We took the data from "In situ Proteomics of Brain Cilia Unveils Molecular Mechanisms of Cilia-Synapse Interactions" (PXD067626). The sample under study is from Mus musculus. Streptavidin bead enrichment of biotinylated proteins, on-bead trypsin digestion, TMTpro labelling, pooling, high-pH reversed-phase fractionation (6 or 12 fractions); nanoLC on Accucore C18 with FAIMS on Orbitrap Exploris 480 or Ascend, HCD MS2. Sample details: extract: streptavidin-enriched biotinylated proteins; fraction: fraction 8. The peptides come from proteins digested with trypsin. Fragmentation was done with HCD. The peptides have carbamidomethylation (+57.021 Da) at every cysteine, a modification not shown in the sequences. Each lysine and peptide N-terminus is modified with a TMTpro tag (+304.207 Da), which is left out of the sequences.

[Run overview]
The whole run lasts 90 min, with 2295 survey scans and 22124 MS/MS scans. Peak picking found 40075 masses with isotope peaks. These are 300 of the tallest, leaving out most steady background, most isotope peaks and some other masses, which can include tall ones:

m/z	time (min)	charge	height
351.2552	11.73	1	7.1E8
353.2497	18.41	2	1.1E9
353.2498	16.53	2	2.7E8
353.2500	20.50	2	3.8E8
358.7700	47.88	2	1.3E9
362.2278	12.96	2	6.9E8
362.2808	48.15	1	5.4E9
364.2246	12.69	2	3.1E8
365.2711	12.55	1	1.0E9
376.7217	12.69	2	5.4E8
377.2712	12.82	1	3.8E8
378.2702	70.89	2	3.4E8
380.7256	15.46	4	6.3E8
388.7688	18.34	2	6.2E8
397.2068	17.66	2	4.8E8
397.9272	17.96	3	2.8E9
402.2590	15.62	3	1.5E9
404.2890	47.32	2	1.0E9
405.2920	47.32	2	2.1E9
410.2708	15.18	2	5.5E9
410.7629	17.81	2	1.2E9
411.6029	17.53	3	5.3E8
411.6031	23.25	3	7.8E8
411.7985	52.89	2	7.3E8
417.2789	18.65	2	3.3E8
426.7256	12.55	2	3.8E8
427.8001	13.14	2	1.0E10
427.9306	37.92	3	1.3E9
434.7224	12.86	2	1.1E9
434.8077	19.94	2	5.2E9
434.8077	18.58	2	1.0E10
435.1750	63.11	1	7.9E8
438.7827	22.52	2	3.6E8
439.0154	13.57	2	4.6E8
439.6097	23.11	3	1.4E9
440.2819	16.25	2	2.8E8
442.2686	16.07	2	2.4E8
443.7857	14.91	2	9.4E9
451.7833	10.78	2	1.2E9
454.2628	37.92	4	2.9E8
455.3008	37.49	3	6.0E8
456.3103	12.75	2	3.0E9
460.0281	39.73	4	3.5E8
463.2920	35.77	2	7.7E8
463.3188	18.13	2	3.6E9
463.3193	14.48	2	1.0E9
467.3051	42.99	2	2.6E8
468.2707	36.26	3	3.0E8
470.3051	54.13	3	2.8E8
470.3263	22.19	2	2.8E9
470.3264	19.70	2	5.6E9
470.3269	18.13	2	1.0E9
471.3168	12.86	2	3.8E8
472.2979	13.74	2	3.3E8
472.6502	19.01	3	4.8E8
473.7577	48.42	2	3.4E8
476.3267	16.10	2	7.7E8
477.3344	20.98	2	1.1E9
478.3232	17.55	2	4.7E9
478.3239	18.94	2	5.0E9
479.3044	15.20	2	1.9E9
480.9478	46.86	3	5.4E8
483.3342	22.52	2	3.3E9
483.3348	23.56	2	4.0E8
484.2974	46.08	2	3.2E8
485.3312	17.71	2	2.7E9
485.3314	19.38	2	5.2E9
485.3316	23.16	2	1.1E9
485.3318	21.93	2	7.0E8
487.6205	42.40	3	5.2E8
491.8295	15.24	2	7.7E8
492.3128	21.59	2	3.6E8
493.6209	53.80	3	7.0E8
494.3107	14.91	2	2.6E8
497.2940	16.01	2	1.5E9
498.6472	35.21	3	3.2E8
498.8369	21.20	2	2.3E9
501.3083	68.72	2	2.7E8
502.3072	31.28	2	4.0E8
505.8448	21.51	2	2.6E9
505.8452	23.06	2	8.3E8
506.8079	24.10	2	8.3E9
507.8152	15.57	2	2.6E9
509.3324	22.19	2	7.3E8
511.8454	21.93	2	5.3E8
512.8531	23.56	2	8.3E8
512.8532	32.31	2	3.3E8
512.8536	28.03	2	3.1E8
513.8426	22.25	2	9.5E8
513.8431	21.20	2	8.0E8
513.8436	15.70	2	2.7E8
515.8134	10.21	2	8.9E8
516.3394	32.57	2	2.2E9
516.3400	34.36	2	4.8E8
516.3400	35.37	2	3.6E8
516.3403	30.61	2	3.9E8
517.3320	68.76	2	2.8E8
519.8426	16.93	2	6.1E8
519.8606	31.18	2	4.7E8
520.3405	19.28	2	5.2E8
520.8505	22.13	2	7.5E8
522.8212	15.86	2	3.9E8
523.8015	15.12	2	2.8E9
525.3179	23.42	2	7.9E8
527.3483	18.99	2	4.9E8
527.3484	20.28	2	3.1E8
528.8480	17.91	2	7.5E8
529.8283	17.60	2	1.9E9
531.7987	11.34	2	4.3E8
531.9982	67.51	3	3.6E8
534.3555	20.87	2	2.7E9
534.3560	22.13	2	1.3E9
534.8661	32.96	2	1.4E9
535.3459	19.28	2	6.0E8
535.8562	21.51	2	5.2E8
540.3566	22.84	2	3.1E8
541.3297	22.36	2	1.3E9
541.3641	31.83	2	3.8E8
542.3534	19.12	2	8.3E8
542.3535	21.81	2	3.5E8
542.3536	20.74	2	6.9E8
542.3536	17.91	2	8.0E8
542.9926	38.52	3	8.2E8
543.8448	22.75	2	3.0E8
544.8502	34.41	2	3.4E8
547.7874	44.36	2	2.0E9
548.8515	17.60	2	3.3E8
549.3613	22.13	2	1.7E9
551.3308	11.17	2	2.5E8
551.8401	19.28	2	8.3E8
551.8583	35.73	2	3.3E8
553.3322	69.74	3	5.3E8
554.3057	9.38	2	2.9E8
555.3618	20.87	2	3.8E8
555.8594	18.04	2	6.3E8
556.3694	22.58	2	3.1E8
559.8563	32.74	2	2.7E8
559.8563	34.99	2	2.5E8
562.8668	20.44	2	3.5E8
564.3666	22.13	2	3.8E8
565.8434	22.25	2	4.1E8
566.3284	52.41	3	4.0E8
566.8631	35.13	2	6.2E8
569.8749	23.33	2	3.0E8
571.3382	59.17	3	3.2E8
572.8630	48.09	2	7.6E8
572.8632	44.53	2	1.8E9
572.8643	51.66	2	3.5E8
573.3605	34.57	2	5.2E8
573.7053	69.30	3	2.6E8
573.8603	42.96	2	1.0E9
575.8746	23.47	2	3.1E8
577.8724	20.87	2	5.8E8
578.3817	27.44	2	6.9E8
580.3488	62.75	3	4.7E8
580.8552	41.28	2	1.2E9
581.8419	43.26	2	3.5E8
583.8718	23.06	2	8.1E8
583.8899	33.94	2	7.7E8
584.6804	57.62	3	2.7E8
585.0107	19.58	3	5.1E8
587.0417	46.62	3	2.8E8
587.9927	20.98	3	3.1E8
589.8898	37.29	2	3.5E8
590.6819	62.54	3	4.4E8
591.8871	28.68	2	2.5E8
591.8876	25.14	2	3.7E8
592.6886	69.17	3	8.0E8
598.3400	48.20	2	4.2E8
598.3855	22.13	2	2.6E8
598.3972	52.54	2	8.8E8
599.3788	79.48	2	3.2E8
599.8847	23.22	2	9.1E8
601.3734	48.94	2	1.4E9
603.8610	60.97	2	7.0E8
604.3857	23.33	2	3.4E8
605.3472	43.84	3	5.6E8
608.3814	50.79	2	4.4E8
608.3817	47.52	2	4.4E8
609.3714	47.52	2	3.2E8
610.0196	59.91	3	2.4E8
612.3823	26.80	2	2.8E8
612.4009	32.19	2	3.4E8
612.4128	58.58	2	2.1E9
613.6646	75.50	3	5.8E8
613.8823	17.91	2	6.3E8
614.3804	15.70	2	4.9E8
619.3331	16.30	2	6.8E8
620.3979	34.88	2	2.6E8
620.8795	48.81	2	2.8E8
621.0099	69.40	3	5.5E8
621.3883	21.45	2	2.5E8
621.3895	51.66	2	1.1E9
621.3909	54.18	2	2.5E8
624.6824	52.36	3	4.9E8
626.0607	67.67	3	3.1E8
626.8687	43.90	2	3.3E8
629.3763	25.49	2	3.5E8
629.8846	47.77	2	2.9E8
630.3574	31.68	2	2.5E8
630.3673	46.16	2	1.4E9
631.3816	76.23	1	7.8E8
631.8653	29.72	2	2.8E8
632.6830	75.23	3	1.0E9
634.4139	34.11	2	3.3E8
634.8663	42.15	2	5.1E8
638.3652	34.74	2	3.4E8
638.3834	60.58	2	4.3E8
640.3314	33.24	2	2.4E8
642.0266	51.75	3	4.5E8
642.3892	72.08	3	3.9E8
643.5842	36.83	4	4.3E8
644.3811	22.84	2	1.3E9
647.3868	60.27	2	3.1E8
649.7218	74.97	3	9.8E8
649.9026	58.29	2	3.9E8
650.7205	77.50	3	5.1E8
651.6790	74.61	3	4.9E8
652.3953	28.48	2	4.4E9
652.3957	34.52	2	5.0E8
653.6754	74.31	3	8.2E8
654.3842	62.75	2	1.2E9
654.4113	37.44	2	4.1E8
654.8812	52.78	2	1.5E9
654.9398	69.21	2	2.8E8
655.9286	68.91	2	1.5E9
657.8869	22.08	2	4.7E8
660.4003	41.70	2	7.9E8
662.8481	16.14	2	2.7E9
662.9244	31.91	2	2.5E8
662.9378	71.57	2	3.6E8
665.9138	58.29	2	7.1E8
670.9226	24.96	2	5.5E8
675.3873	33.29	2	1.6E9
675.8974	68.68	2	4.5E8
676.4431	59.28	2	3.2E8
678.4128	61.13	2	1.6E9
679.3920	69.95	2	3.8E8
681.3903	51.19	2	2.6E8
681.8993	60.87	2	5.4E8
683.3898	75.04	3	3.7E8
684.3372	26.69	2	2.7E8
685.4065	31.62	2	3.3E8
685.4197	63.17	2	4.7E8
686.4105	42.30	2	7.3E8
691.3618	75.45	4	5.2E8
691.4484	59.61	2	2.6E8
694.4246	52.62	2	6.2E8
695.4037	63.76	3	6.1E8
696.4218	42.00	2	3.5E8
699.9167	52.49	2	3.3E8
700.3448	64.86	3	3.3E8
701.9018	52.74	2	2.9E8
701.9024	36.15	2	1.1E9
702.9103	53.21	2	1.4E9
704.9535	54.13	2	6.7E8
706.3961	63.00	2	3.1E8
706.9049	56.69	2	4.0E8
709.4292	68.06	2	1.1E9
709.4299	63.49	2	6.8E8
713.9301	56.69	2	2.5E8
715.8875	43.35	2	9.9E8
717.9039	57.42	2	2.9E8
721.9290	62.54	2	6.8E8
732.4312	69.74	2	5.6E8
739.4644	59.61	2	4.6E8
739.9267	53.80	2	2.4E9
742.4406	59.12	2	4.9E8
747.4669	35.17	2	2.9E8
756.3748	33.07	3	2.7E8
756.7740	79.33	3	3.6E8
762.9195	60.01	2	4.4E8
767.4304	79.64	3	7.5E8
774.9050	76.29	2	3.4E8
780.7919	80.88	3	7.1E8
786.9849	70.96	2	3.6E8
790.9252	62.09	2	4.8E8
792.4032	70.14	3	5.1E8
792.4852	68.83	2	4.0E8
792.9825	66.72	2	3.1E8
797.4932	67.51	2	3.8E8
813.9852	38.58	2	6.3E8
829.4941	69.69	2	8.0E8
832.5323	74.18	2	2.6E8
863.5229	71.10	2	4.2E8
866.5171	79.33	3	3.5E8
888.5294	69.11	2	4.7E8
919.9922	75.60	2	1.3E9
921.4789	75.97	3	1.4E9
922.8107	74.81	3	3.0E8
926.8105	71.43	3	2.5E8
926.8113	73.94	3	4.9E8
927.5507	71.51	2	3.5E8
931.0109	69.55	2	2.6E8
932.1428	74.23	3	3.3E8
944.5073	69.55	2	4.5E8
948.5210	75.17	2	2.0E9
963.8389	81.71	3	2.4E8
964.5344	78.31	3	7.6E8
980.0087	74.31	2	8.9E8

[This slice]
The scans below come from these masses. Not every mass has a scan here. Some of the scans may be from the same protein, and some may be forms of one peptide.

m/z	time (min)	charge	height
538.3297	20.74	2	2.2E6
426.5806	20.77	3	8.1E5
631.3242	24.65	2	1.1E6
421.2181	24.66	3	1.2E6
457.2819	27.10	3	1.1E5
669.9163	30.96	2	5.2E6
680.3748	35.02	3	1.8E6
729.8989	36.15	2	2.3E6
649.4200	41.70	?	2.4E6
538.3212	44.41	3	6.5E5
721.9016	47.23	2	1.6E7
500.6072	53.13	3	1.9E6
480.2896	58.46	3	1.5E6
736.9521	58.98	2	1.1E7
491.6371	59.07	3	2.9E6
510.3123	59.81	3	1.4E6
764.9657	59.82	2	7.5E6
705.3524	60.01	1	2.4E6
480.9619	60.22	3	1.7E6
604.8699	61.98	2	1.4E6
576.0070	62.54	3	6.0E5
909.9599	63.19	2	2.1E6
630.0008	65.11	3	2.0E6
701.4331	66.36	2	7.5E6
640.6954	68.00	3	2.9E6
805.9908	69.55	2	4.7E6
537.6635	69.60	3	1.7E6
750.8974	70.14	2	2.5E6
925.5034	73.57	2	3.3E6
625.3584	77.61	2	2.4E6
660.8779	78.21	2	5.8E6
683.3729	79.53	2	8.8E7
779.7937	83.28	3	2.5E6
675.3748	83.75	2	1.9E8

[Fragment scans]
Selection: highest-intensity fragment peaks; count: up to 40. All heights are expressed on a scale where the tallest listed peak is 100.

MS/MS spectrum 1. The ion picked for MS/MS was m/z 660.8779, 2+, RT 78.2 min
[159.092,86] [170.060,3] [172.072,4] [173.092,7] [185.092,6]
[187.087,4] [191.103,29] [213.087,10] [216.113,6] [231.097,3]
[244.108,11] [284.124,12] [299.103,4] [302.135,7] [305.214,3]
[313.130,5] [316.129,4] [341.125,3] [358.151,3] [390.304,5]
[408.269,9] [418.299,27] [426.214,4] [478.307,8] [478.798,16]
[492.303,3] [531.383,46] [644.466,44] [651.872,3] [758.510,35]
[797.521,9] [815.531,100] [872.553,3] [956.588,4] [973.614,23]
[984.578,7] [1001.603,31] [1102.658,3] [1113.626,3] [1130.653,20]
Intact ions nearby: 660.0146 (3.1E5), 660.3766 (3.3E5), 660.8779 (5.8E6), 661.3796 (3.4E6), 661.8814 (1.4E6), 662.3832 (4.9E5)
Assignment: LLLNGWETA
Posterior probability: 99%
Protein: Leucine carboxyl methyltransferase 1 (Lcmt1, A2RTH5)
Peak annotations:
mz,ion
159.09,immonium W
172.07,NG internal
173.09,y2-H2O
191.10,y2
213.09,ET-H2O internal
216.11,GW-CO internal
231.10,ET internal
244.11,GW internal
302.14,y3-H2O
305.21,cleaved tag
316.13,WE internal
358.15,NGW internal
390.30,a1
418.30,b1
531.38,b2
644.47,b3
651.87,precursor-H2O++
758.51,b4
797.52,b5-H2O
815.53,b5
973.61,a6
984.58,b6-NH3
1001.60,b6
1102.66,a7
1113.63,b7-NH3
1130.65,b7

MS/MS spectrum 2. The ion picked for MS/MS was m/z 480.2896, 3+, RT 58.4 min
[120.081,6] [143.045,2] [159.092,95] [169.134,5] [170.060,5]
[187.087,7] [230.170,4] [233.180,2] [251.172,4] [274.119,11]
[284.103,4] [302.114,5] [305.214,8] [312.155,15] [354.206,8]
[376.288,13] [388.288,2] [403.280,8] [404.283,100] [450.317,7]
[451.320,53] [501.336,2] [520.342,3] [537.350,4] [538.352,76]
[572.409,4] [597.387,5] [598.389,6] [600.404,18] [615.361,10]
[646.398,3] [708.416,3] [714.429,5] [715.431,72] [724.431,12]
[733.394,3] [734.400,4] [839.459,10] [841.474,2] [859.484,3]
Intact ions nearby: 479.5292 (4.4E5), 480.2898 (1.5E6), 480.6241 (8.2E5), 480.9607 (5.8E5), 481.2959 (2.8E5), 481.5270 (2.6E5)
Assignment: VPVDWSK
Posterior probability: 99%
Protein: Plastin-3 (Pls3, B1AX58)
Peak annotations:
mz,ion
159.09,immonium W
274.12,WS internal
302.11,DW internal
305.21,cleaved tag
312.16,PVD internal
354.21,y3-NH3++
376.29,a1
404.28,b1
451.32,y1
501.34,b2
520.34,y2-H2O
538.35,y2
572.41,a3
600.40,b3
715.43,b4
724.43,y3
839.46,y4

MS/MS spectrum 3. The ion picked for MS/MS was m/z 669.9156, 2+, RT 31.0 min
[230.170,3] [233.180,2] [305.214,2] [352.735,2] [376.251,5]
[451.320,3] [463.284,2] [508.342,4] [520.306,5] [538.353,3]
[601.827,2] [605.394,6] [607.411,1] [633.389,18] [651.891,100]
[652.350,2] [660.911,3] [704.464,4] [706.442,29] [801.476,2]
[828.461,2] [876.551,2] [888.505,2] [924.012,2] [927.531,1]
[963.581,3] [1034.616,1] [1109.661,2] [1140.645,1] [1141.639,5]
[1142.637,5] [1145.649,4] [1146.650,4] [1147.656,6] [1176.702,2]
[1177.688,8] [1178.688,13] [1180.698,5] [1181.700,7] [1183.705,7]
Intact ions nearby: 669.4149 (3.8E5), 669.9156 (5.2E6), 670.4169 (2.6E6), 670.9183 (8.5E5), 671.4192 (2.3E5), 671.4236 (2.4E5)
Assignment: ASGIPASK
Posterior probability: 99%
Protein: NAD-dependent protein deacetylase sirtuin-3 (Sirt3, Q8R104)
Peak annotations:
mz,ion
305.21,cleaved tag
376.25,b1
451.32,y1
463.28,b2
520.31,b3
538.35,y2
605.39,a4
633.39,b4
660.91,precursor-H2O++
706.44,y4
801.48,b6
876.55,y6
888.51,b7
963.58,y7

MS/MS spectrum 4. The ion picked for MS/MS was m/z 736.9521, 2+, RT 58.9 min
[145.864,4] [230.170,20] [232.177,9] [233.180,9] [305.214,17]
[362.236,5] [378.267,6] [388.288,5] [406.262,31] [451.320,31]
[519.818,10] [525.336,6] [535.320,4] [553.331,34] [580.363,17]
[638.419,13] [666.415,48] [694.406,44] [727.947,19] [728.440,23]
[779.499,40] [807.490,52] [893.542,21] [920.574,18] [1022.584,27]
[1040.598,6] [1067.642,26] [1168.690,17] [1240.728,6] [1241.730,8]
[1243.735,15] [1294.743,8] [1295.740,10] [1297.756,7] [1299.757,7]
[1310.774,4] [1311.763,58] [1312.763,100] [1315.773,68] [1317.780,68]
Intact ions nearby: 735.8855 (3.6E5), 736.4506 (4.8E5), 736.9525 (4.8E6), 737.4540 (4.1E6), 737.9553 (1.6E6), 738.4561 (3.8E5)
Assignment: TFILNEK
Posterior probability: 99%
Protein: Small ribosomal subunit protein mS39 (Ptcd3, Q14C51)
Peak annotations:
mz,ion
305.21,cleaved tag
378.27,a1
406.26,b1
451.32,y1
525.34,a2
535.32,b2-H2O
553.33,b2
580.36,y2
638.42,a3
666.42,b3
694.41,y3
727.95,precursor-H2O++
728.44,precursor-NH3++
779.50,b4
807.49,y4
893.54,b5
920.57,y5
1022.58,b6
1067.64,y6

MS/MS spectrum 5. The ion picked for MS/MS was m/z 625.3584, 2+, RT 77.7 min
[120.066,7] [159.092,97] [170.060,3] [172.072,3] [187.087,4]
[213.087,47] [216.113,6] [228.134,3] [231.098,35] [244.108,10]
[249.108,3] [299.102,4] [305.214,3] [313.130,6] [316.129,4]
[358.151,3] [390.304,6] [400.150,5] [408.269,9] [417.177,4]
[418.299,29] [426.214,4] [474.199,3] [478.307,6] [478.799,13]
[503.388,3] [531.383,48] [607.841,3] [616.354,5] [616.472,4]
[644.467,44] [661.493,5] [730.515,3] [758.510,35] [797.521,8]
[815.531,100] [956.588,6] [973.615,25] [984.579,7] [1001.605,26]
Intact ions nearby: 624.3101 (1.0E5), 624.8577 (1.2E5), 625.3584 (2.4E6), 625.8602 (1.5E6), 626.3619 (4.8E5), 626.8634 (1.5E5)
Compared with scan 1, the neutral mass is about 71.04 Da lighter. Shared peaks include that scan's b1, b2, b3, b4, b5 and b6. Moved by the same mass: that scan's y2 to 120.07 (y1 here).
Assignment: LLLNGWET
Posterior probability: 99%
Protein: Leucine carboxyl methyltransferase 1 (Lcmt1, A2RTH5)
Peak annotations:
mz,ion
120.07,y1
159.09,immonium W
172.07,NG internal
216.11,GW-CO internal
228.13,LN internal
231.10,y2-H2O
244.11,GW internal
249.11,y2
305.21,cleaved tag
316.13,WE internal
358.15,NGW internal
390.30,a1
417.18,y3-H2O
418.30,b1
474.20,y4-H2O
503.39,a2
531.38,b2
616.35,precursor-H2O++
616.47,a3
644.47,b3
730.52,a4
758.51,b4
797.52,b5-H2O
815.53,b5
973.62,a6
984.58,b6-NH3
1001.61,b6

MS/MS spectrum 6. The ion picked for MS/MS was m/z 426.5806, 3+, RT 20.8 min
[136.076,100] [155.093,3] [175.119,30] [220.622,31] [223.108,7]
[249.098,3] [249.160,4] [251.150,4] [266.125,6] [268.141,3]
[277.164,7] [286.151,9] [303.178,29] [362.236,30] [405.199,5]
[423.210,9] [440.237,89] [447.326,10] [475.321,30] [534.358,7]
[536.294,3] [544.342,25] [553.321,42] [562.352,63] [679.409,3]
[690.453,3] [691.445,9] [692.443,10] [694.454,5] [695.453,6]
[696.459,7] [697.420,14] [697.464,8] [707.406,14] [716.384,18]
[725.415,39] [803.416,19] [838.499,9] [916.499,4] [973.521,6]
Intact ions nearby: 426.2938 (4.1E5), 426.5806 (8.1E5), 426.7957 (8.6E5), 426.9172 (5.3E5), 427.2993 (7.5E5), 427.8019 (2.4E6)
Assignment: GLSYIHQR
Posterior probability: 99%
Protein: Cyclin-dependent kinase 14 (Cdk14, O35495)
Peak annotations:
mz,ion
136.08,immonium Y
175.12,y1
220.62,y3++
251.15,IH internal
266.13,HQ internal
277.16,y4++
286.15,y2-NH3
303.18,y2
362.24,b1
423.21,y3-NH3
440.24,y3
447.33,a2
475.32,b2
534.36,a3
536.29,y4-NH3
544.34,b3-H2O
553.32,y4
562.35,b3
697.42,a4
707.41,b4-H2O
716.38,y5
725.42,b4
803.42,y6
838.50,b5
916.50,y7

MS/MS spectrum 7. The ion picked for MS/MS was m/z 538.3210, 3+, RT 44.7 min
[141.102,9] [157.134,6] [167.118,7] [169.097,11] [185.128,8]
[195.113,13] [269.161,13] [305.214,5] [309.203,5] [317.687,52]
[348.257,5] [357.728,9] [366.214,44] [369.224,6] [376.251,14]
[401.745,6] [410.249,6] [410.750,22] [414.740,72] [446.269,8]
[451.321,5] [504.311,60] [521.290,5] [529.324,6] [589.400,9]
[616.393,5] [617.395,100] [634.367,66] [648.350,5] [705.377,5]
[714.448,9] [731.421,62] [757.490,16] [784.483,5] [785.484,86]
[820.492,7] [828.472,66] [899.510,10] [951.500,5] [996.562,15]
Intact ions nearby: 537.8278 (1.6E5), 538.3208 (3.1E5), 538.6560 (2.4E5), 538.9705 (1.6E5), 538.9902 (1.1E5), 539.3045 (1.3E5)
Assignment: AQLPAPPPPAPPR
Posterior probability: 99%
Protein: Protein FAM171A2 (Fam171a2, A2A699)
Peak annotations:
mz,ion
141.10,PA-CO internal
167.12,PP-CO internal
169.10,PA internal
195.11,PP internal
269.16,y5++
305.21,cleaved tag
317.69,y6++
348.26,a1
366.21,y7++
369.22,y3
376.25,b1
414.74,y8++
504.31,b2
589.40,a3
617.40,b3
634.37,y6
714.45,b4
731.42,y7
757.49,a5
785.48,b5
828.47,y8
899.51,y9
996.56,y10

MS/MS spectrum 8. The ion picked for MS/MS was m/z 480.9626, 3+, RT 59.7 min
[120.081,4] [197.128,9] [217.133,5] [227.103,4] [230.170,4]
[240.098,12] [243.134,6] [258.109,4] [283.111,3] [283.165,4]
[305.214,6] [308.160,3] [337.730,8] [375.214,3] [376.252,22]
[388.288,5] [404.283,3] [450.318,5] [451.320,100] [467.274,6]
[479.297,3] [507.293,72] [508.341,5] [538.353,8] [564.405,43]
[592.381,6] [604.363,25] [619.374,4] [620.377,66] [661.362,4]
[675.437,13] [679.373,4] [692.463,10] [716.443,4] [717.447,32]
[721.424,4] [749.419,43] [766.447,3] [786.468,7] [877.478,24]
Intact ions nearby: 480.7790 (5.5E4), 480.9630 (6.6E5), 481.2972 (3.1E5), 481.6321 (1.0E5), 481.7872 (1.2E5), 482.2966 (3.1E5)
Assignment: AMLEQLK
Posterior probability: 99%
Protein: Sodium channel protein type 8 subunit alpha (Scn8a, Q9WTU3)
Peak annotations:
mz,ion
240.10,EQ-H2O internal
243.13,LE internal
258.11,EQ internal
305.21,cleaved tag
376.25,b1
451.32,y1
479.30,a2
507.29,b2
564.41,y2
592.38,a3
620.38,b3
675.44,y3-NH3
692.46,y3
721.42,a4
749.42,b4
877.48,b5

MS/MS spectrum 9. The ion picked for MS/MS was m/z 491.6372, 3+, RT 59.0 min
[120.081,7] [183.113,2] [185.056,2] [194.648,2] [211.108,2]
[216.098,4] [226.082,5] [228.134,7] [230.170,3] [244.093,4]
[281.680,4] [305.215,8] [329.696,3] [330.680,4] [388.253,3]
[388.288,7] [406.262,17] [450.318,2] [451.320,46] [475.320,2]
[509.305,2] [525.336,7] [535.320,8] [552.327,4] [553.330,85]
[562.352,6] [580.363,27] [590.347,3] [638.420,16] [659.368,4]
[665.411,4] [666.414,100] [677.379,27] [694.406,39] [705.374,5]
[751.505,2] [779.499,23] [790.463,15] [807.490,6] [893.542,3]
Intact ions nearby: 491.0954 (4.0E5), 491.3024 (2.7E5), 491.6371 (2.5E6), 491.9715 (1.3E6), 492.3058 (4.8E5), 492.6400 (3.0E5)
The same neutral mass as scan 4, at another charge and at about the same time. The peaks in common include that scan's b2, b3, b4, b5, y1, y2, y3 and y4.
Assignment: TFILNEK
Posterior probability: 99%
Protein: Small ribosomal subunit protein mS39 (Ptcd3, Q14C51)
Peak annotations:
mz,ion
120.08,immonium F
216.10,NE-CO internal
226.08,NE-H2O internal
228.13,LN internal
244.09,NE internal
281.68,y2-H2O++
305.22,cleaved tag
406.26,b1
451.32,y1
525.34,a2
535.32,b2-H2O
553.33,b2
562.35,y2-H2O
580.36,y2
638.42,a3
666.41,b3
677.38,y3-NH3
694.41,y3
751.51,a4
779.50,b4
790.46,y4-NH3
807.49,y4
893.54,b5

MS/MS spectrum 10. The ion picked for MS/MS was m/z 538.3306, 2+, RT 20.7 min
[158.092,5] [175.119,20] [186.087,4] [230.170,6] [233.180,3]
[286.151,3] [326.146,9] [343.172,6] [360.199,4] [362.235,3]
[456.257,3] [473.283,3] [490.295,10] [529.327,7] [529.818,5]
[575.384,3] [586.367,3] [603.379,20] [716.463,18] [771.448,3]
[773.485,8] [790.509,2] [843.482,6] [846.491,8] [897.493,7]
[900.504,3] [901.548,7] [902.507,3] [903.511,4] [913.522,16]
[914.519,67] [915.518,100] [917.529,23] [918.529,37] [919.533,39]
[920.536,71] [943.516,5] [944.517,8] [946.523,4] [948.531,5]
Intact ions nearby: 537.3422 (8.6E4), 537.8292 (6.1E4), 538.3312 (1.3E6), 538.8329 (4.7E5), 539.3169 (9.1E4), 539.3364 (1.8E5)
Assignment: GQLLGQR
Posterior probability: 99%
Protein: WD repeat-containing protein 13 (Wdr13, Q91V09)
Peak annotations:
mz,ion
158.09,y1-NH3
175.12,y1
286.15,y2-NH3
343.17,y3-NH3
360.20,y3
362.24,b1
456.26,y4-NH3
473.28,y4
490.30,b2
529.33,precursor-H2O++
529.82,precursor-NH3++
575.38,a3
586.37,y5
603.38,b3
716.46,b4
773.49,b5
901.55,b6

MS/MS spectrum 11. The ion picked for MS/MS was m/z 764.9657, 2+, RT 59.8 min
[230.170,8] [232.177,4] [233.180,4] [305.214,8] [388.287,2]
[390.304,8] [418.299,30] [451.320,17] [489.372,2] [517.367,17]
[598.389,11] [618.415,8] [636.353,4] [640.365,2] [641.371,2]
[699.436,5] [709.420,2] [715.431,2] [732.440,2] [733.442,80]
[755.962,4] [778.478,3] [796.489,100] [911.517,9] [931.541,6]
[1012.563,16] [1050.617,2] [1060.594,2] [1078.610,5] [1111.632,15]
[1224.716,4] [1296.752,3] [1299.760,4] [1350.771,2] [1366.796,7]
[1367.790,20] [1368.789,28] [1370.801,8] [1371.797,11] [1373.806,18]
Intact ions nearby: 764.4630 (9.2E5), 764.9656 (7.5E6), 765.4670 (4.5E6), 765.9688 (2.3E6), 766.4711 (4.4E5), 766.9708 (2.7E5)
Assignment: LVTDPTFK
Posterior probability: 90%
Peak annotations:
mz,ion
305.21,cleaved tag
390.30,a1
418.30,b1
451.32,y1
489.37,a2
517.37,b2
598.39,y2
618.42,b3
699.44,y3
715.43,b4-H2O
733.44,b4
755.96,precursor-H2O++
778.48,y4-H2O
796.49,y4
911.52,y5
931.54,b6
1012.56,y6
1050.62,a7
1060.59,b7-H2O
1078.61,b7
1111.63,y7

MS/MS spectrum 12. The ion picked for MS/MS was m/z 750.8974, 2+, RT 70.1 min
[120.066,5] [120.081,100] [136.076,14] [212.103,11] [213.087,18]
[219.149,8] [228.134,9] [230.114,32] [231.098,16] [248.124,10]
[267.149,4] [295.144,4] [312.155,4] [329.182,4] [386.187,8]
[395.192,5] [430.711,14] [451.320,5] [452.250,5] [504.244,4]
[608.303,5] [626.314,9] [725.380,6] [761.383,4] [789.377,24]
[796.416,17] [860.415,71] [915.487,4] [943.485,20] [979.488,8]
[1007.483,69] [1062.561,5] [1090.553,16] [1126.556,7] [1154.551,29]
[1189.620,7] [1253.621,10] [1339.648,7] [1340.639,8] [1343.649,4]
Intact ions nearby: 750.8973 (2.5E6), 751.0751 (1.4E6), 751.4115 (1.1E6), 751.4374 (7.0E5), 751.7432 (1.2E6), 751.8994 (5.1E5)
Assignment: MMELYSGLPR
Posterior probability: 60%
Protein: Leucine carboxyl methyltransferase 1 (Lcmt1, A2RTH5), if the peptide is right
Peak annotations:
mz,ion
136.08,immonium Y

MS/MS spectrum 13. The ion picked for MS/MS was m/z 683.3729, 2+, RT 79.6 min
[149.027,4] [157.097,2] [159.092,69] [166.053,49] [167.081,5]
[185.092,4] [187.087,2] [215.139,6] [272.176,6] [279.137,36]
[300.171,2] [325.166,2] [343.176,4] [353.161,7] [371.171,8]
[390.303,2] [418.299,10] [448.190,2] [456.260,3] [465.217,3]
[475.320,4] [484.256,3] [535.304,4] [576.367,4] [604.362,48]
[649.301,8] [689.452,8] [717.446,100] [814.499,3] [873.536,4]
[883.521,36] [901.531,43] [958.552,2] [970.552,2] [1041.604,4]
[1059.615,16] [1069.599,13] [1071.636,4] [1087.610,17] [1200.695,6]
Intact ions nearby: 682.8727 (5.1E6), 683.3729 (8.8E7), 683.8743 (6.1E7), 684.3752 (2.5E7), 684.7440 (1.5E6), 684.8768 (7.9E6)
Assignment: LGELPSWIM(+15.99)
Posterior probability: 99%
Protein: ATP synthase F(0) complex subunit f, mitochondrial (Atp5mf, P56135)
Peak annotations:
mz,ion
157.10,PS-CO internal
159.09,immonium W
166.05,y1
167.08,PS-H2O internal
185.09,PS internal
215.14,y2-CH4SO
272.18,WI-CO internal
279.14,y2
300.17,WI internal
353.16,PSW-H2O internal
371.17,PSW internal
390.30,a1
418.30,b1
465.22,y3
475.32,b2
484.26,LPSW internal
576.37,a3
604.36,b3
649.30,y5
689.45,a4
717.45,b4
814.50,b5
873.54,a6
883.52,b6-H2O
901.53,b6
1059.62,a7
1069.60,b7-H2O
1087.61,b7
1200.70,b8

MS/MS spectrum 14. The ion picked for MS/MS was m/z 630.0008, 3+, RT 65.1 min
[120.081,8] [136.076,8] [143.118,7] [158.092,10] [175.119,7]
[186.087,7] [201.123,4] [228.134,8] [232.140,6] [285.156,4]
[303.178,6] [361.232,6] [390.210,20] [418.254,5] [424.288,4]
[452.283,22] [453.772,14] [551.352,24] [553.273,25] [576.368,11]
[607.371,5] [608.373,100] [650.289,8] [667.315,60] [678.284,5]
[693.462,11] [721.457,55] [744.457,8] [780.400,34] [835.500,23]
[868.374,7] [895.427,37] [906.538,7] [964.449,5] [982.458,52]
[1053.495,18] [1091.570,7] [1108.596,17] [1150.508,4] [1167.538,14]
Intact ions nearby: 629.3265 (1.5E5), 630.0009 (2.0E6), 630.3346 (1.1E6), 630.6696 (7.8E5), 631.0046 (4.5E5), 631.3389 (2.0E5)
Assignment: FVGINASDINYSAGR
Posterior probability: 99%
Protein: Prostaglandin reductase-3 (Ptgr3, Q8BGC4)
Peak annotations:
mz,ion
120.08,immonium F
136.08,immonium Y
158.09,y1-NH3
175.12,y1
186.09,NA internal
228.13,IN internal
232.14,y2
285.16,GIN internal
303.18,y3
390.21,y4
424.29,a1
452.28,b1
551.35,b2
553.27,y5
608.37,b3
650.29,y6-NH3
667.32,y6
693.46,a4
721.46,b4
780.40,y7
835.50,b5
895.43,y8
906.54,b6
964.45,y9-H2O
982.46,y9
1053.50,y10
1091.57,b8-NH3
1108.60,b8
1150.51,y11-NH3
1167.54,y11

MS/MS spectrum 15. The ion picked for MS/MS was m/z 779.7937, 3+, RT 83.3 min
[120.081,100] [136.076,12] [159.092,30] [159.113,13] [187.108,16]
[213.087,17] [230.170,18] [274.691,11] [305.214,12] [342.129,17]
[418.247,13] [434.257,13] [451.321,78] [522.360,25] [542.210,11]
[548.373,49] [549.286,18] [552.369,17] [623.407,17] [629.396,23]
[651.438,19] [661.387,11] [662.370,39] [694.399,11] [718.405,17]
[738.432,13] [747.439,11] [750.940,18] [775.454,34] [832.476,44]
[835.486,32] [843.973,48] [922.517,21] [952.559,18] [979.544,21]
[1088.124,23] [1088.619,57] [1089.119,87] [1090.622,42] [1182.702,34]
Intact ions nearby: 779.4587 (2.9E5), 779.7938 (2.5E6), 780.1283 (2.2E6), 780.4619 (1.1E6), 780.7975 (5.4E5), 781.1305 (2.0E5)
Assignment: unknown

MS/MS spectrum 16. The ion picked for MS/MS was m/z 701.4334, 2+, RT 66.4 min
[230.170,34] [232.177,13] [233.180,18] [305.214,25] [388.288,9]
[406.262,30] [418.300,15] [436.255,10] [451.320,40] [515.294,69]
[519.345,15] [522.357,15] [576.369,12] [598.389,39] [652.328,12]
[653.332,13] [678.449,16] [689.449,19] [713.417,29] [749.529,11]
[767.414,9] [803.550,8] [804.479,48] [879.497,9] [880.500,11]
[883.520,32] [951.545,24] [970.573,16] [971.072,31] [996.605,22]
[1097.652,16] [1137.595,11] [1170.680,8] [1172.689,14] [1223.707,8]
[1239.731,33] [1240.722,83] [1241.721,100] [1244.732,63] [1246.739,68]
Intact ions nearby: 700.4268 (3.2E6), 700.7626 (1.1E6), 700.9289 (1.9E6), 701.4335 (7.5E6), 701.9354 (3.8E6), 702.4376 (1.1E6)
Assignment: TIGIDFK
Posterior probability: 99%
Protein: Ras-related protein Rab-8A (Rab8a, P55258) (or a close relative)
Peak annotations:
mz,ion
305.21,cleaved tag
406.26,b1
451.32,y1
519.35,b2
576.37,b3
598.39,y2
689.45,b4
713.42,y3
804.48,b5
883.52,y5
951.55,b6
996.61,y6

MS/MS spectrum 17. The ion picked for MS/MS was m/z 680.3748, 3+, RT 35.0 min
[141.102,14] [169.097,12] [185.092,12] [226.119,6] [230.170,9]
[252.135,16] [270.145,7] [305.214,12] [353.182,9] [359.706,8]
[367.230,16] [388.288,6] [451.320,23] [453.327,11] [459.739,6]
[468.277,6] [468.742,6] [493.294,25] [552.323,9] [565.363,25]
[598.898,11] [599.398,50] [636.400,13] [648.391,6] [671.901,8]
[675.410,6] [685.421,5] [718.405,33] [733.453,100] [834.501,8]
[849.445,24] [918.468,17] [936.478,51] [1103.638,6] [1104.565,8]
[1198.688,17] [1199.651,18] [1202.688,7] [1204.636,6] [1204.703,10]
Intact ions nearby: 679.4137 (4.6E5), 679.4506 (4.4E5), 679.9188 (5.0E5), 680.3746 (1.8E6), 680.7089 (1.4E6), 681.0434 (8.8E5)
Assignment: STPQMSPATTPANK
Posterior probability: 99%
Protein: GTPase-activating protein and VPS9 domain-containing protein 1 (Gapvd1, Q6PAR5)
Peak annotations:
mz,ion
141.10,PA-CO internal
169.10,PA internal
185.09,SP internal
226.12,PQ internal
252.14,PAT-H2O internal
270.15,PAT internal
305.21,cleaved tag
367.23,y4++
451.32,y1
468.28,y6++
493.29,b2
552.32,y8++
565.36,y2
636.40,y3
718.41,b4
733.45,y4
834.50,y5
849.45,b5
918.47,b6-H2O
936.48,b6
1103.64,y8
1104.57,b8

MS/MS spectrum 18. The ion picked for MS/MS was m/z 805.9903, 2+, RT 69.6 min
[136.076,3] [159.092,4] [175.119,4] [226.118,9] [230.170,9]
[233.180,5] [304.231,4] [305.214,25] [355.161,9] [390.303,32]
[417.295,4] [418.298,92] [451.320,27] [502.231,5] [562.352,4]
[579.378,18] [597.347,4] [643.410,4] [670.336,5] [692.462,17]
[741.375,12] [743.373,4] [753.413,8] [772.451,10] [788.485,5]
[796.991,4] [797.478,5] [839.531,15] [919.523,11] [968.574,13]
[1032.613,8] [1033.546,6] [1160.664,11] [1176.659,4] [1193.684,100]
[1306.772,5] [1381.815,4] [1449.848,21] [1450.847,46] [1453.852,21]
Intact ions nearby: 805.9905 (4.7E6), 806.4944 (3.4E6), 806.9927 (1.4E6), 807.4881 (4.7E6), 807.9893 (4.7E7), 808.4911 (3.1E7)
Assignment: LPQEFLQK
Posterior probability: 99%
Protein: Cyclin-dependent kinase 18 (Cdk18, Q04899)
Peak annotations:
mz,ion
226.12,PQ internal
305.21,cleaved tag
355.16,PQE internal
390.30,a1
418.30,b1
451.32,y1
502.23,PQEF internal
562.35,y2-NH3
579.38,y2
597.35,y7++
643.41,b3
692.46,y3
743.37,PQEFLQ internal
772.45,b4
796.99,precursor-H2O++
797.48,precursor-NH3++
839.53,y4
919.52,b5
968.57,y5
1032.61,b6
1160.66,b7
1176.66,y7-NH3
1193.68,y7

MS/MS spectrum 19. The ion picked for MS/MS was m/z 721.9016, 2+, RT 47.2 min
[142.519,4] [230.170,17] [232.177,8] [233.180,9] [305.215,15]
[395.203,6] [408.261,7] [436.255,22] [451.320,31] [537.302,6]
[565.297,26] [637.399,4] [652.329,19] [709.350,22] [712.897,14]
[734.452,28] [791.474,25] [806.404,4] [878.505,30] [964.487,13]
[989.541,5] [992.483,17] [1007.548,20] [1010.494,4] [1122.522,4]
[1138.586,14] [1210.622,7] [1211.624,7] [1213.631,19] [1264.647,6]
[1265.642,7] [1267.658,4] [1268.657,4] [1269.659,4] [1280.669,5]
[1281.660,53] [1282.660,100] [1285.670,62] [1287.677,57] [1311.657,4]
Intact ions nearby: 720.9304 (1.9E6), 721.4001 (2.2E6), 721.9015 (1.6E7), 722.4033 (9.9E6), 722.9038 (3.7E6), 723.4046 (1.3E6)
Assignment: MESGPWK
Posterior probability: 99%
Protein: Small ribosomal subunit protein mS39 (Ptcd3, Q14C51)
Peak annotations:
mz,ion
305.22,cleaved tag
408.26,a1
436.26,b1
451.32,y1
537.30,a2
565.30,b2
637.40,y2
652.33,b3
709.35,b4
712.90,precursor-H2O++
734.45,y3
791.47,y4
806.40,b5
878.51,y5
964.49,a6
989.54,y6-H2O
992.48,b6
1007.55,y6

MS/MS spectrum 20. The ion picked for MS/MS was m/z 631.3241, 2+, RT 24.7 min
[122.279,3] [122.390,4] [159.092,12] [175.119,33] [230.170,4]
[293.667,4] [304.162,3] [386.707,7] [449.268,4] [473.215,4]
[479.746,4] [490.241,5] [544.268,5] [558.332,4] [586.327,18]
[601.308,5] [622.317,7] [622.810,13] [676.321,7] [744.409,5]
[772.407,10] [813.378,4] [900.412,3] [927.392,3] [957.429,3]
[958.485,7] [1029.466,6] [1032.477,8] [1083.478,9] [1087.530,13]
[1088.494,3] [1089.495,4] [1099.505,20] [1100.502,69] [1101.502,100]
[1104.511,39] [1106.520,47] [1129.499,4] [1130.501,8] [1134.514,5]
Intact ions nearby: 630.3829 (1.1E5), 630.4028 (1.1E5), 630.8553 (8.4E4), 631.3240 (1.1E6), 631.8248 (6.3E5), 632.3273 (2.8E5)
Assignment: GSHWWER
Posterior probability: 99%
Protein: Very-long-chain (3R)-3-hydroxyacyl-CoA dehydratase 3 (Hacd3, Q8K2C9)
Peak annotations:
mz,ion
159.09,immonium W
175.12,y1
304.16,y2
386.71,b4++
449.27,b2
473.22,y3-NH3
479.75,b5++
490.24,y3
544.27,b6++
558.33,a3
586.33,b3
622.32,precursor-H2O++
622.81,precursor-NH3++
676.32,y4
744.41,a4
772.41,b4
813.38,y5
900.41,y6
958.49,b5
1087.53,b6

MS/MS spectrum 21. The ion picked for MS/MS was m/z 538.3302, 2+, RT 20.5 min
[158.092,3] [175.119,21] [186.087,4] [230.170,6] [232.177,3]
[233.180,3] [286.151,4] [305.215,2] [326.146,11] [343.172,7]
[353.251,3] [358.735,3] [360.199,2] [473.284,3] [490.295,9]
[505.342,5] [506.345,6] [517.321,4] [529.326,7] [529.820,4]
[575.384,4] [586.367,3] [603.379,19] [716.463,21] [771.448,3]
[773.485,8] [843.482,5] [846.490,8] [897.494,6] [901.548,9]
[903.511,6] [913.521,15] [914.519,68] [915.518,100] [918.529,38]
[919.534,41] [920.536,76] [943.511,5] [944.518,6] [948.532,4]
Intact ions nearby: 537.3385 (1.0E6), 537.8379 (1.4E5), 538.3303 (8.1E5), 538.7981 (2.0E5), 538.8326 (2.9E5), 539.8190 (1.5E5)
The same precursor as scan 10 and at about the same time. Shared peaks include that scan's b3, b4, b5, b6, y1, y3, y4 and y5.
Assignment: GQLLGQR
Posterior probability: 98%
Protein: WD repeat-containing protein 13 (Wdr13, Q91V09)
Peak annotations:
mz,ion
158.09,y1-NH3
175.12,y1
286.15,y2-NH3
305.22,cleaved tag
343.17,y3-NH3
360.20,y3
473.28,y4
490.30,b2
529.33,precursor-H2O++
529.82,precursor-NH3++
575.38,a3
586.37,y5
603.38,b3
716.46,b4
773.49,b5
901.55,b6

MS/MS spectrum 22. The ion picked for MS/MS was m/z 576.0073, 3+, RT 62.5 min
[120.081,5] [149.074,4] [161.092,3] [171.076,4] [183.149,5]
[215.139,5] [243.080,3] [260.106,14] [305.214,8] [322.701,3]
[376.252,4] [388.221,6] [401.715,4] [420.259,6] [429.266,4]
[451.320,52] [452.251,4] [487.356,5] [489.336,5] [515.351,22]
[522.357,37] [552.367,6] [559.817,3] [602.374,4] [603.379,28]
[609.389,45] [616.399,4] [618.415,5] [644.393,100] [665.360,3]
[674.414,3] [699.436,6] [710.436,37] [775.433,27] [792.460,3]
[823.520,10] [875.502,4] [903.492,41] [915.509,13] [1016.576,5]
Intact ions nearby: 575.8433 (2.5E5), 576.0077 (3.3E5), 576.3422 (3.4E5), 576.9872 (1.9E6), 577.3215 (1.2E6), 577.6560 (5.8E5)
Assignment: PIEMQLTSAK
Posterior probability: 99%
Protein: Armadillo repeat-containing protein 8 (Armc8, Q9DBR3)
Peak annotations:
mz,ion
215.14,LT internal
260.11,MQ internal
305.21,cleaved tag
451.32,y1
487.36,a2
515.35,b2
522.36,y2
609.39,y3
616.40,a3
644.39,b3
710.44,y4
775.43,b4
823.52,y5
875.50,a5
903.49,b5
1016.58,b6

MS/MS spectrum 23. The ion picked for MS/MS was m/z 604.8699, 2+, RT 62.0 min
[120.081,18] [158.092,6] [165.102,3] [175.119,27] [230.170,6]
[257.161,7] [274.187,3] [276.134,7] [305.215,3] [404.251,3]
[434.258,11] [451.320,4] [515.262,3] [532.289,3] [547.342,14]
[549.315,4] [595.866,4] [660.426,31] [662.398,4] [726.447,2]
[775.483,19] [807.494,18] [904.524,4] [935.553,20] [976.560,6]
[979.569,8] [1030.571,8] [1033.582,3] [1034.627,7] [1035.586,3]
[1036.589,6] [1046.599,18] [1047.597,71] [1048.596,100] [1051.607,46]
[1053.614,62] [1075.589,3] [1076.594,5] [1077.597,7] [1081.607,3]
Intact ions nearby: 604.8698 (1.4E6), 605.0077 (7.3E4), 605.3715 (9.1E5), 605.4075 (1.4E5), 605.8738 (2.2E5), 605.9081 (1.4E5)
Assignment: ELIFQVR
Posterior probability: 99%
Protein: GTP-binding protein Rit2 (Rit2, P70425)
Peak annotations:
mz,ion
120.08,immonium F
158.09,y1-NH3
175.12,y1
257.16,y2-NH3
274.19,y2
305.22,cleaved tag
434.26,b1
532.29,y4-NH3
547.34,b2
549.32,y4
595.87,precursor-H2O++
660.43,b3
662.40,y5
775.48,y6
807.49,b4
935.55,b5
1034.63,b6

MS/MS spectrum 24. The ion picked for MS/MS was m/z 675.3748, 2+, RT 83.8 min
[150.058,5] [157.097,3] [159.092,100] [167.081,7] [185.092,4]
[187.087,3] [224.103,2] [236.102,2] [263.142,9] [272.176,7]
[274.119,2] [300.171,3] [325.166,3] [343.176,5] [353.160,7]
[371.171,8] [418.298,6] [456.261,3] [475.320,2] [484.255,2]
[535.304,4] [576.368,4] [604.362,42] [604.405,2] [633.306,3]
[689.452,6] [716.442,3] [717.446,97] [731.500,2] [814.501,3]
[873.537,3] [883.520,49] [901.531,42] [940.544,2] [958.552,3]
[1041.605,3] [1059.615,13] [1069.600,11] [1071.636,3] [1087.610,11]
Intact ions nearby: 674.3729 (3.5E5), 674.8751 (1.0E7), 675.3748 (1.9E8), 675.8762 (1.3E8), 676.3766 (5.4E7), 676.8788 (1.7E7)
Relative to scan 13, the neutral mass is about 16.00 Da lighter. Shared peaks include that scan's b1, b2, b3, b4, b5, b6 and b7. Shifted by that mass: that scan's y1 to 150.06, y2 to 263.14, y5 to 633.31.
Assignment: LGELPSWIM
Posterior probability: 99%
Protein: ATP synthase F(0) complex subunit f, mitochondrial (Atp5mf, P56135)
Peak annotations:
mz,ion
150.06,y1
157.10,PS-CO internal
159.09,immonium W
167.08,PS-H2O internal
185.09,PS internal
263.14,y2
272.18,WI-CO internal
274.12,SW internal
300.17,WI internal
353.16,PSW-H2O internal
371.17,PSW internal
418.30,b1
475.32,b2
484.26,LPSW internal
576.37,a3
604.36,b3
633.31,y5
689.45,a4
717.45,b4
814.50,b5
873.54,a6
883.52,b6-H2O
901.53,b6
1059.62,a7
1069.60,b7-H2O
1087.61,b7

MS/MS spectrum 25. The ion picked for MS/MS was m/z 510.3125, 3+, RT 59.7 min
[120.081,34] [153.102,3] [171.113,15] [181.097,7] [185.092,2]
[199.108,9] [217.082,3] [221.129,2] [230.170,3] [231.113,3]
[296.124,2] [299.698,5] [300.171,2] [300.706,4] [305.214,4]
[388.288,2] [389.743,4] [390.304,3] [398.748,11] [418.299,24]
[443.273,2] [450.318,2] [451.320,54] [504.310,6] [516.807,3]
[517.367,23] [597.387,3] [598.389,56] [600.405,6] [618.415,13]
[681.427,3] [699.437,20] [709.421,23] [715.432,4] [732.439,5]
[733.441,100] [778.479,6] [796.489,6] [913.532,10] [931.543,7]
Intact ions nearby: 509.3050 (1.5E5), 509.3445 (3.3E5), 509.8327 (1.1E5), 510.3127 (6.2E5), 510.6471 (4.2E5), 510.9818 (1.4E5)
The same neutral mass as scan 11, in a different charge state and at about the same time. Shared peaks include that scan's b2, b3, b4, b6, y1, y2, y3 and y4.
Assignment: LVTDPTFK
Posterior probability: 90%
Peak annotations:
mz,ion
120.08,immonium F
171.11,PT-CO internal
181.10,PT-H2O internal
199.11,PT internal
217.08,TD internal
299.70,y2++
305.21,cleaved tag
389.74,y4-H2O++
390.30,a1
398.75,y4++
418.30,b1
451.32,y1
504.31,precursor-H2O+++
517.37,b2
598.39,y2
600.41,b3-H2O
618.42,b3
681.43,y3-H2O
699.44,y3
715.43,b4-H2O
733.44,b4
778.48,y4-H2O
796.49,y4
913.53,b6-H2O
931.54,b6

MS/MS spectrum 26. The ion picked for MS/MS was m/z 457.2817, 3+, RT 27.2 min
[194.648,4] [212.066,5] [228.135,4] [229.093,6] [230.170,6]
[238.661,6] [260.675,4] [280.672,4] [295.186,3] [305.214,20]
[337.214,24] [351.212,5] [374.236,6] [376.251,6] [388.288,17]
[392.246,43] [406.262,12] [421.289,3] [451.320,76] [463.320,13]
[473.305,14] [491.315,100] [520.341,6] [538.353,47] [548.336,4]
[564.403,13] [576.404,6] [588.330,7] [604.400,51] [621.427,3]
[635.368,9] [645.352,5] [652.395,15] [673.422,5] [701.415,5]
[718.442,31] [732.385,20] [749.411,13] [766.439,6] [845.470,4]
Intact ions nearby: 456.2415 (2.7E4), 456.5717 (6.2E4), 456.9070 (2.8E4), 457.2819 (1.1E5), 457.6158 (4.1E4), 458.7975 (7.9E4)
Assignment: SVLNNSK
Posterior probability: 95%
Protein: Girdin (Ccdc88a, Q5SNZ0)
Peak annotations:
mz,ion
228.14,LN internal
229.09,NN internal
260.68,y2-H2O++
305.21,cleaved tag
392.25,b1
451.32,y1
463.32,a2
473.31,b2-H2O
491.32,b2
520.34,y2-H2O
538.35,y2
576.40,a3
604.40,b3
635.37,y3-NH3
652.40,y3
701.42,b4-NH3
718.44,b4
749.41,y4-NH3
766.44,y4

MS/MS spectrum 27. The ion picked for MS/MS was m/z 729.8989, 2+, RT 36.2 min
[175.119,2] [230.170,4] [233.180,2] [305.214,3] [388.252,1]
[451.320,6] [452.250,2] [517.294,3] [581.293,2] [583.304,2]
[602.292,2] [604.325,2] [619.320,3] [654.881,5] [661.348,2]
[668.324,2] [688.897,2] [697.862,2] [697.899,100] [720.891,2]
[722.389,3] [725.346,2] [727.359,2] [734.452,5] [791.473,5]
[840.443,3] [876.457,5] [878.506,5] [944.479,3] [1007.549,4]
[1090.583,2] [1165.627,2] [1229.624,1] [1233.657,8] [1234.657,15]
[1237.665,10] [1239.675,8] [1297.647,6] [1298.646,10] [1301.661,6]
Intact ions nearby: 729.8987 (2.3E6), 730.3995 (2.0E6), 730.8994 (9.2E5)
Compared with scan 19, the neutral mass is about 15.99 Da heavier. Recurring here: scan 19's y1, y3, y4, y5 and y6. Shifted by that mass: that scan's b1 to 452.25, b2 to 581.29, b3 to 668.32, b4 to 725.35.
Assignment: M(+15.99)ESGPWK
Posterior probability: 90%
Protein: Small ribosomal subunit protein mS39 (Ptcd3, Q14C51)
Peak annotations:
mz,ion
305.21,cleaved tag
451.32,y1
452.25,b1
517.29,b2-CH4SO
581.29,b2
604.33,b3-CH4SO
661.35,b4-CH4SO
668.32,b3
697.90,precursor-CH4SO++
720.89,precursor-H2O++
725.35,b4
734.45,y3
791.47,y4
878.51,y5
944.48,b6-CH4SO
1007.55,y6
Probably mixed in: YDSGIPPYSR (2+), giving y1 175.12, b2 583.30, y5 619.32, b4 727.36, b5 840.44, y8 876.46

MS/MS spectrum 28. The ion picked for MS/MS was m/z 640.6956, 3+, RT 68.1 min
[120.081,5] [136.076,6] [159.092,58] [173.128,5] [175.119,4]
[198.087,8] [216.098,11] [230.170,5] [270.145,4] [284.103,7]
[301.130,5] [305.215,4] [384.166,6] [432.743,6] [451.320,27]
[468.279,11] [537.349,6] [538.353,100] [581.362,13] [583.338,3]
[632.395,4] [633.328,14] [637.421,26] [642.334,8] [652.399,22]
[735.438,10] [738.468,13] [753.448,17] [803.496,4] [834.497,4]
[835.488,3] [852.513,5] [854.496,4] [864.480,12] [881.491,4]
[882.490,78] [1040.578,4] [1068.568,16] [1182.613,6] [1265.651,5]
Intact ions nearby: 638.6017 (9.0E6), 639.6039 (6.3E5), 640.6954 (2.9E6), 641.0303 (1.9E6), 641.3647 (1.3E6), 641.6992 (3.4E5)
Assignment: YLATEWNTVSK
Posterior probability: 99%
Protein: Lysophosphatidic acid receptor 1 (Lpar1, P61793)
Peak annotations:
mz,ion
136.08,immonium Y
159.09,immonium W
198.09,NT-H2O internal
216.10,NT internal
301.13,WN internal
305.22,cleaved tag
451.32,y1
468.28,b1
538.35,y2
581.36,b2
637.42,y3
652.40,b3
735.44,b4-H2O
738.47,y4
753.45,b4
834.50,y5-H2O
835.49,y5-NH3
852.51,y5
854.50,a5
864.48,b5-H2O
882.49,b5
1040.58,a6
1068.57,b6
1182.61,b7
1265.65,b8-H2O

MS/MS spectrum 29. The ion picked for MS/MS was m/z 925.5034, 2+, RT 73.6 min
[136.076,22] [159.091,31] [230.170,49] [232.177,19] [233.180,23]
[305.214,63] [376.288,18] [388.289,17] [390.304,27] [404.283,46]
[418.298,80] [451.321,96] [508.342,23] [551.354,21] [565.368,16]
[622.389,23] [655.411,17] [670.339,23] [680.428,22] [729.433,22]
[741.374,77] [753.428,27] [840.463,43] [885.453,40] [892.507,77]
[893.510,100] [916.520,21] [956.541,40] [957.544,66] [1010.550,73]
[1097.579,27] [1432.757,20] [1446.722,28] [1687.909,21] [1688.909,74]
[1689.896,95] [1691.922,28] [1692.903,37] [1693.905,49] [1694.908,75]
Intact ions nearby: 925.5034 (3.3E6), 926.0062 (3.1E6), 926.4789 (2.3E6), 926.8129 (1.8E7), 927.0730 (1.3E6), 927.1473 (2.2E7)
Assignment: VFAMSPEEFGK
Posterior probability: 99%
Protein: Dematin (Dmtn, Q9WV69)
Peak annotations:
mz,ion
305.21,cleaved tag
376.29,a1
404.28,b1
451.32,y1
508.34,y2
551.35,b2
622.39,b3
655.41,y3
753.43,b4
840.46,b5
1010.55,y6
1097.58,y7
1446.72,y10

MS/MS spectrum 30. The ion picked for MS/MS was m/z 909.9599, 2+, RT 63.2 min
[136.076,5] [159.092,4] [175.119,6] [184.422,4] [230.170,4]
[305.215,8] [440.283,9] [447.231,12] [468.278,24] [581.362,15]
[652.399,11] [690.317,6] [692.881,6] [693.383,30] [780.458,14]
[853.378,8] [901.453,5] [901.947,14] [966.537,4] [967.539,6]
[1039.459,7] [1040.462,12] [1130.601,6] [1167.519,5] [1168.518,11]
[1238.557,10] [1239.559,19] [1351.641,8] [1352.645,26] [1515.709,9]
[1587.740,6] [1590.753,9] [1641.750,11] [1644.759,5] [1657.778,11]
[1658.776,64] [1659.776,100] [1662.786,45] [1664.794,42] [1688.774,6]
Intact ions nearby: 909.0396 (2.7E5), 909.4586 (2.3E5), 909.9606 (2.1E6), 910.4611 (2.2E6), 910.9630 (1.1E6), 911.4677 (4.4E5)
Assignment: YLAQWYNETNGR
Posterior probability: 99%
Protein: NEDD8-activating enzyme E1 regulatory subunit (Nae1, Q8VBW6)
Peak annotations:
mz,ion
136.08,immonium Y
159.09,immonium W
175.12,y1
305.22,cleaved tag
440.28,a1
447.23,y4
468.28,b1
581.36,b2
652.40,b3
690.32,y6
780.46,b4
853.38,y7
901.45,precursor-NH3++
966.54,b5
1039.46,y8
1167.52,y9
1238.56,y10
1351.64,y11

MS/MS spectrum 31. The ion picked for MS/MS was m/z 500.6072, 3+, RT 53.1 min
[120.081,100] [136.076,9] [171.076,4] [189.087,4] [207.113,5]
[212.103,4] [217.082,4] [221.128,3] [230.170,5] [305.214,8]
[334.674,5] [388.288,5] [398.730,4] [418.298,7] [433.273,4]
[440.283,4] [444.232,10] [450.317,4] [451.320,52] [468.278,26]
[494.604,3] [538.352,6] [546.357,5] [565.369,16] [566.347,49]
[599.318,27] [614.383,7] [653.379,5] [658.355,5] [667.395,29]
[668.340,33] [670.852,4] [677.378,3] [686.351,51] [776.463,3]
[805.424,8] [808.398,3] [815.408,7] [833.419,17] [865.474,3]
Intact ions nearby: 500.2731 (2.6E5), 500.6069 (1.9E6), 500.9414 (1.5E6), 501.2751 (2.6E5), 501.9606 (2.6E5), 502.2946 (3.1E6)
Assignment: YMSFTDK
Posterior probability: 99%
Protein: Serine/threonine-protein kinase PAK 1 (Pak1, O88643)
Peak annotations:
mz,ion
120.08,immonium F
136.08,immonium Y
189.09,TD-CO internal
217.08,TD internal
305.21,cleaved tag
398.73,y4-H2O++
440.28,a1
451.32,y1
468.28,b1
494.60,precursor-H2O+++
566.35,y2
599.32,b2
658.36,a3
667.40,y3
668.34,b3-H2O
686.35,b3
805.42,a4
815.41,b4-H2O
833.42,b4

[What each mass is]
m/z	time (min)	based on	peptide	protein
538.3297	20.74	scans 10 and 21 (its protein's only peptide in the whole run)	GQLLGQR	Wdr13 (rests on one peptide)
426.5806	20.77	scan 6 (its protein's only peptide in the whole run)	GLSYIHQR	Cdk14 (rests on one peptide)
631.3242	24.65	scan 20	GSHWWER	Hacd3
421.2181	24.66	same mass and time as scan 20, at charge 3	GSHWWER	Hacd3
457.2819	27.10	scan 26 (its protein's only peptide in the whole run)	SVLNNSK	Ccdc88a (rests on one peptide)
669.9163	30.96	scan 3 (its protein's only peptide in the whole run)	ASGIPASK	Sirt3 (rests on one peptide)
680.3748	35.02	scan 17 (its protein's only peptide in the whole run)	STPQMSPATTPANK	Gapvd1 (rests on one peptide)
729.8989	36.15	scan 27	M(+15.99)ESGPWK	Ptcd3
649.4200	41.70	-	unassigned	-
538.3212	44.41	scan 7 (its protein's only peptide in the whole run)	AQLPAPPPPAPPR	Fam171a2 (rests on one peptide)
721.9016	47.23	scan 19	MESGPWK	Ptcd3
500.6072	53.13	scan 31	YMSFTDK	Pak1
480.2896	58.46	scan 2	VPVDWSK	Pls3
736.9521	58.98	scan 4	TFILNEK	Ptcd3
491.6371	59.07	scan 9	TFILNEK	Ptcd3
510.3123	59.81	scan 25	LVTDPTFK	-
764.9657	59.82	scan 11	LVTDPTFK	-
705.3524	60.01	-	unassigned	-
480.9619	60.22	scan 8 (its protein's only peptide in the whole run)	AMLEQLK	Scn8a (rests on one peptide)
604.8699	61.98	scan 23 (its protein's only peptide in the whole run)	ELIFQVR	Rit2 (rests on one peptide)
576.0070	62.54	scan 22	PIEMQLTSAK	Armc8
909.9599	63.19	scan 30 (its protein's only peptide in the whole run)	YLAQWYNETNGR	Nae1 (rests on one peptide)
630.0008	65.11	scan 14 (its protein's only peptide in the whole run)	FVGINASDINYSAGR	Ptgr3 (rests on one peptide)
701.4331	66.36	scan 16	TIGIDFK	Rab8a (or a close relative)
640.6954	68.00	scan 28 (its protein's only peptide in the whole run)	YLATEWNTVSK	Lpar1 (rests on one peptide)
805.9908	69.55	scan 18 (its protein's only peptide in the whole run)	LPQEFLQK	Cdk18 (rests on one peptide)
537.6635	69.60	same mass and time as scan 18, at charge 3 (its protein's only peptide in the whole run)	LPQEFLQK	Cdk18 (rests on one peptide)
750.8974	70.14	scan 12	MMELYSGLPR (uncertain)	Lcmt1, if the peptide is right
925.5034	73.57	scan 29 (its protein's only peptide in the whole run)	VFAMSPEEFGK	Dmtn (rests on one peptide)
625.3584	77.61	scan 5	LLLNGWET	Lcmt1
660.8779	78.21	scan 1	LLLNGWETA	Lcmt1
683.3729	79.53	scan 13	LGELPSWIM(+15.99)	Atp5mf
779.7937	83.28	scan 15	unassigned	-
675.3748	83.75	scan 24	LGELPSWIM	Atp5mf

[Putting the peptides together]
- Scans 1 and 5: 2 peptides of Leucine carboxyl methyltransferase 1 (Lcmt1, A2RTH5). These scans cover residues 266-274 of its 332 residues. Scan 12 may belong here too.
- Scans 4, 9, 19 and 27: 2 peptides of Small ribosomal subunit protein mS39 (Ptcd3, Q14C51). These scans cover residues 232-238 and 301-307 of its 685 residues.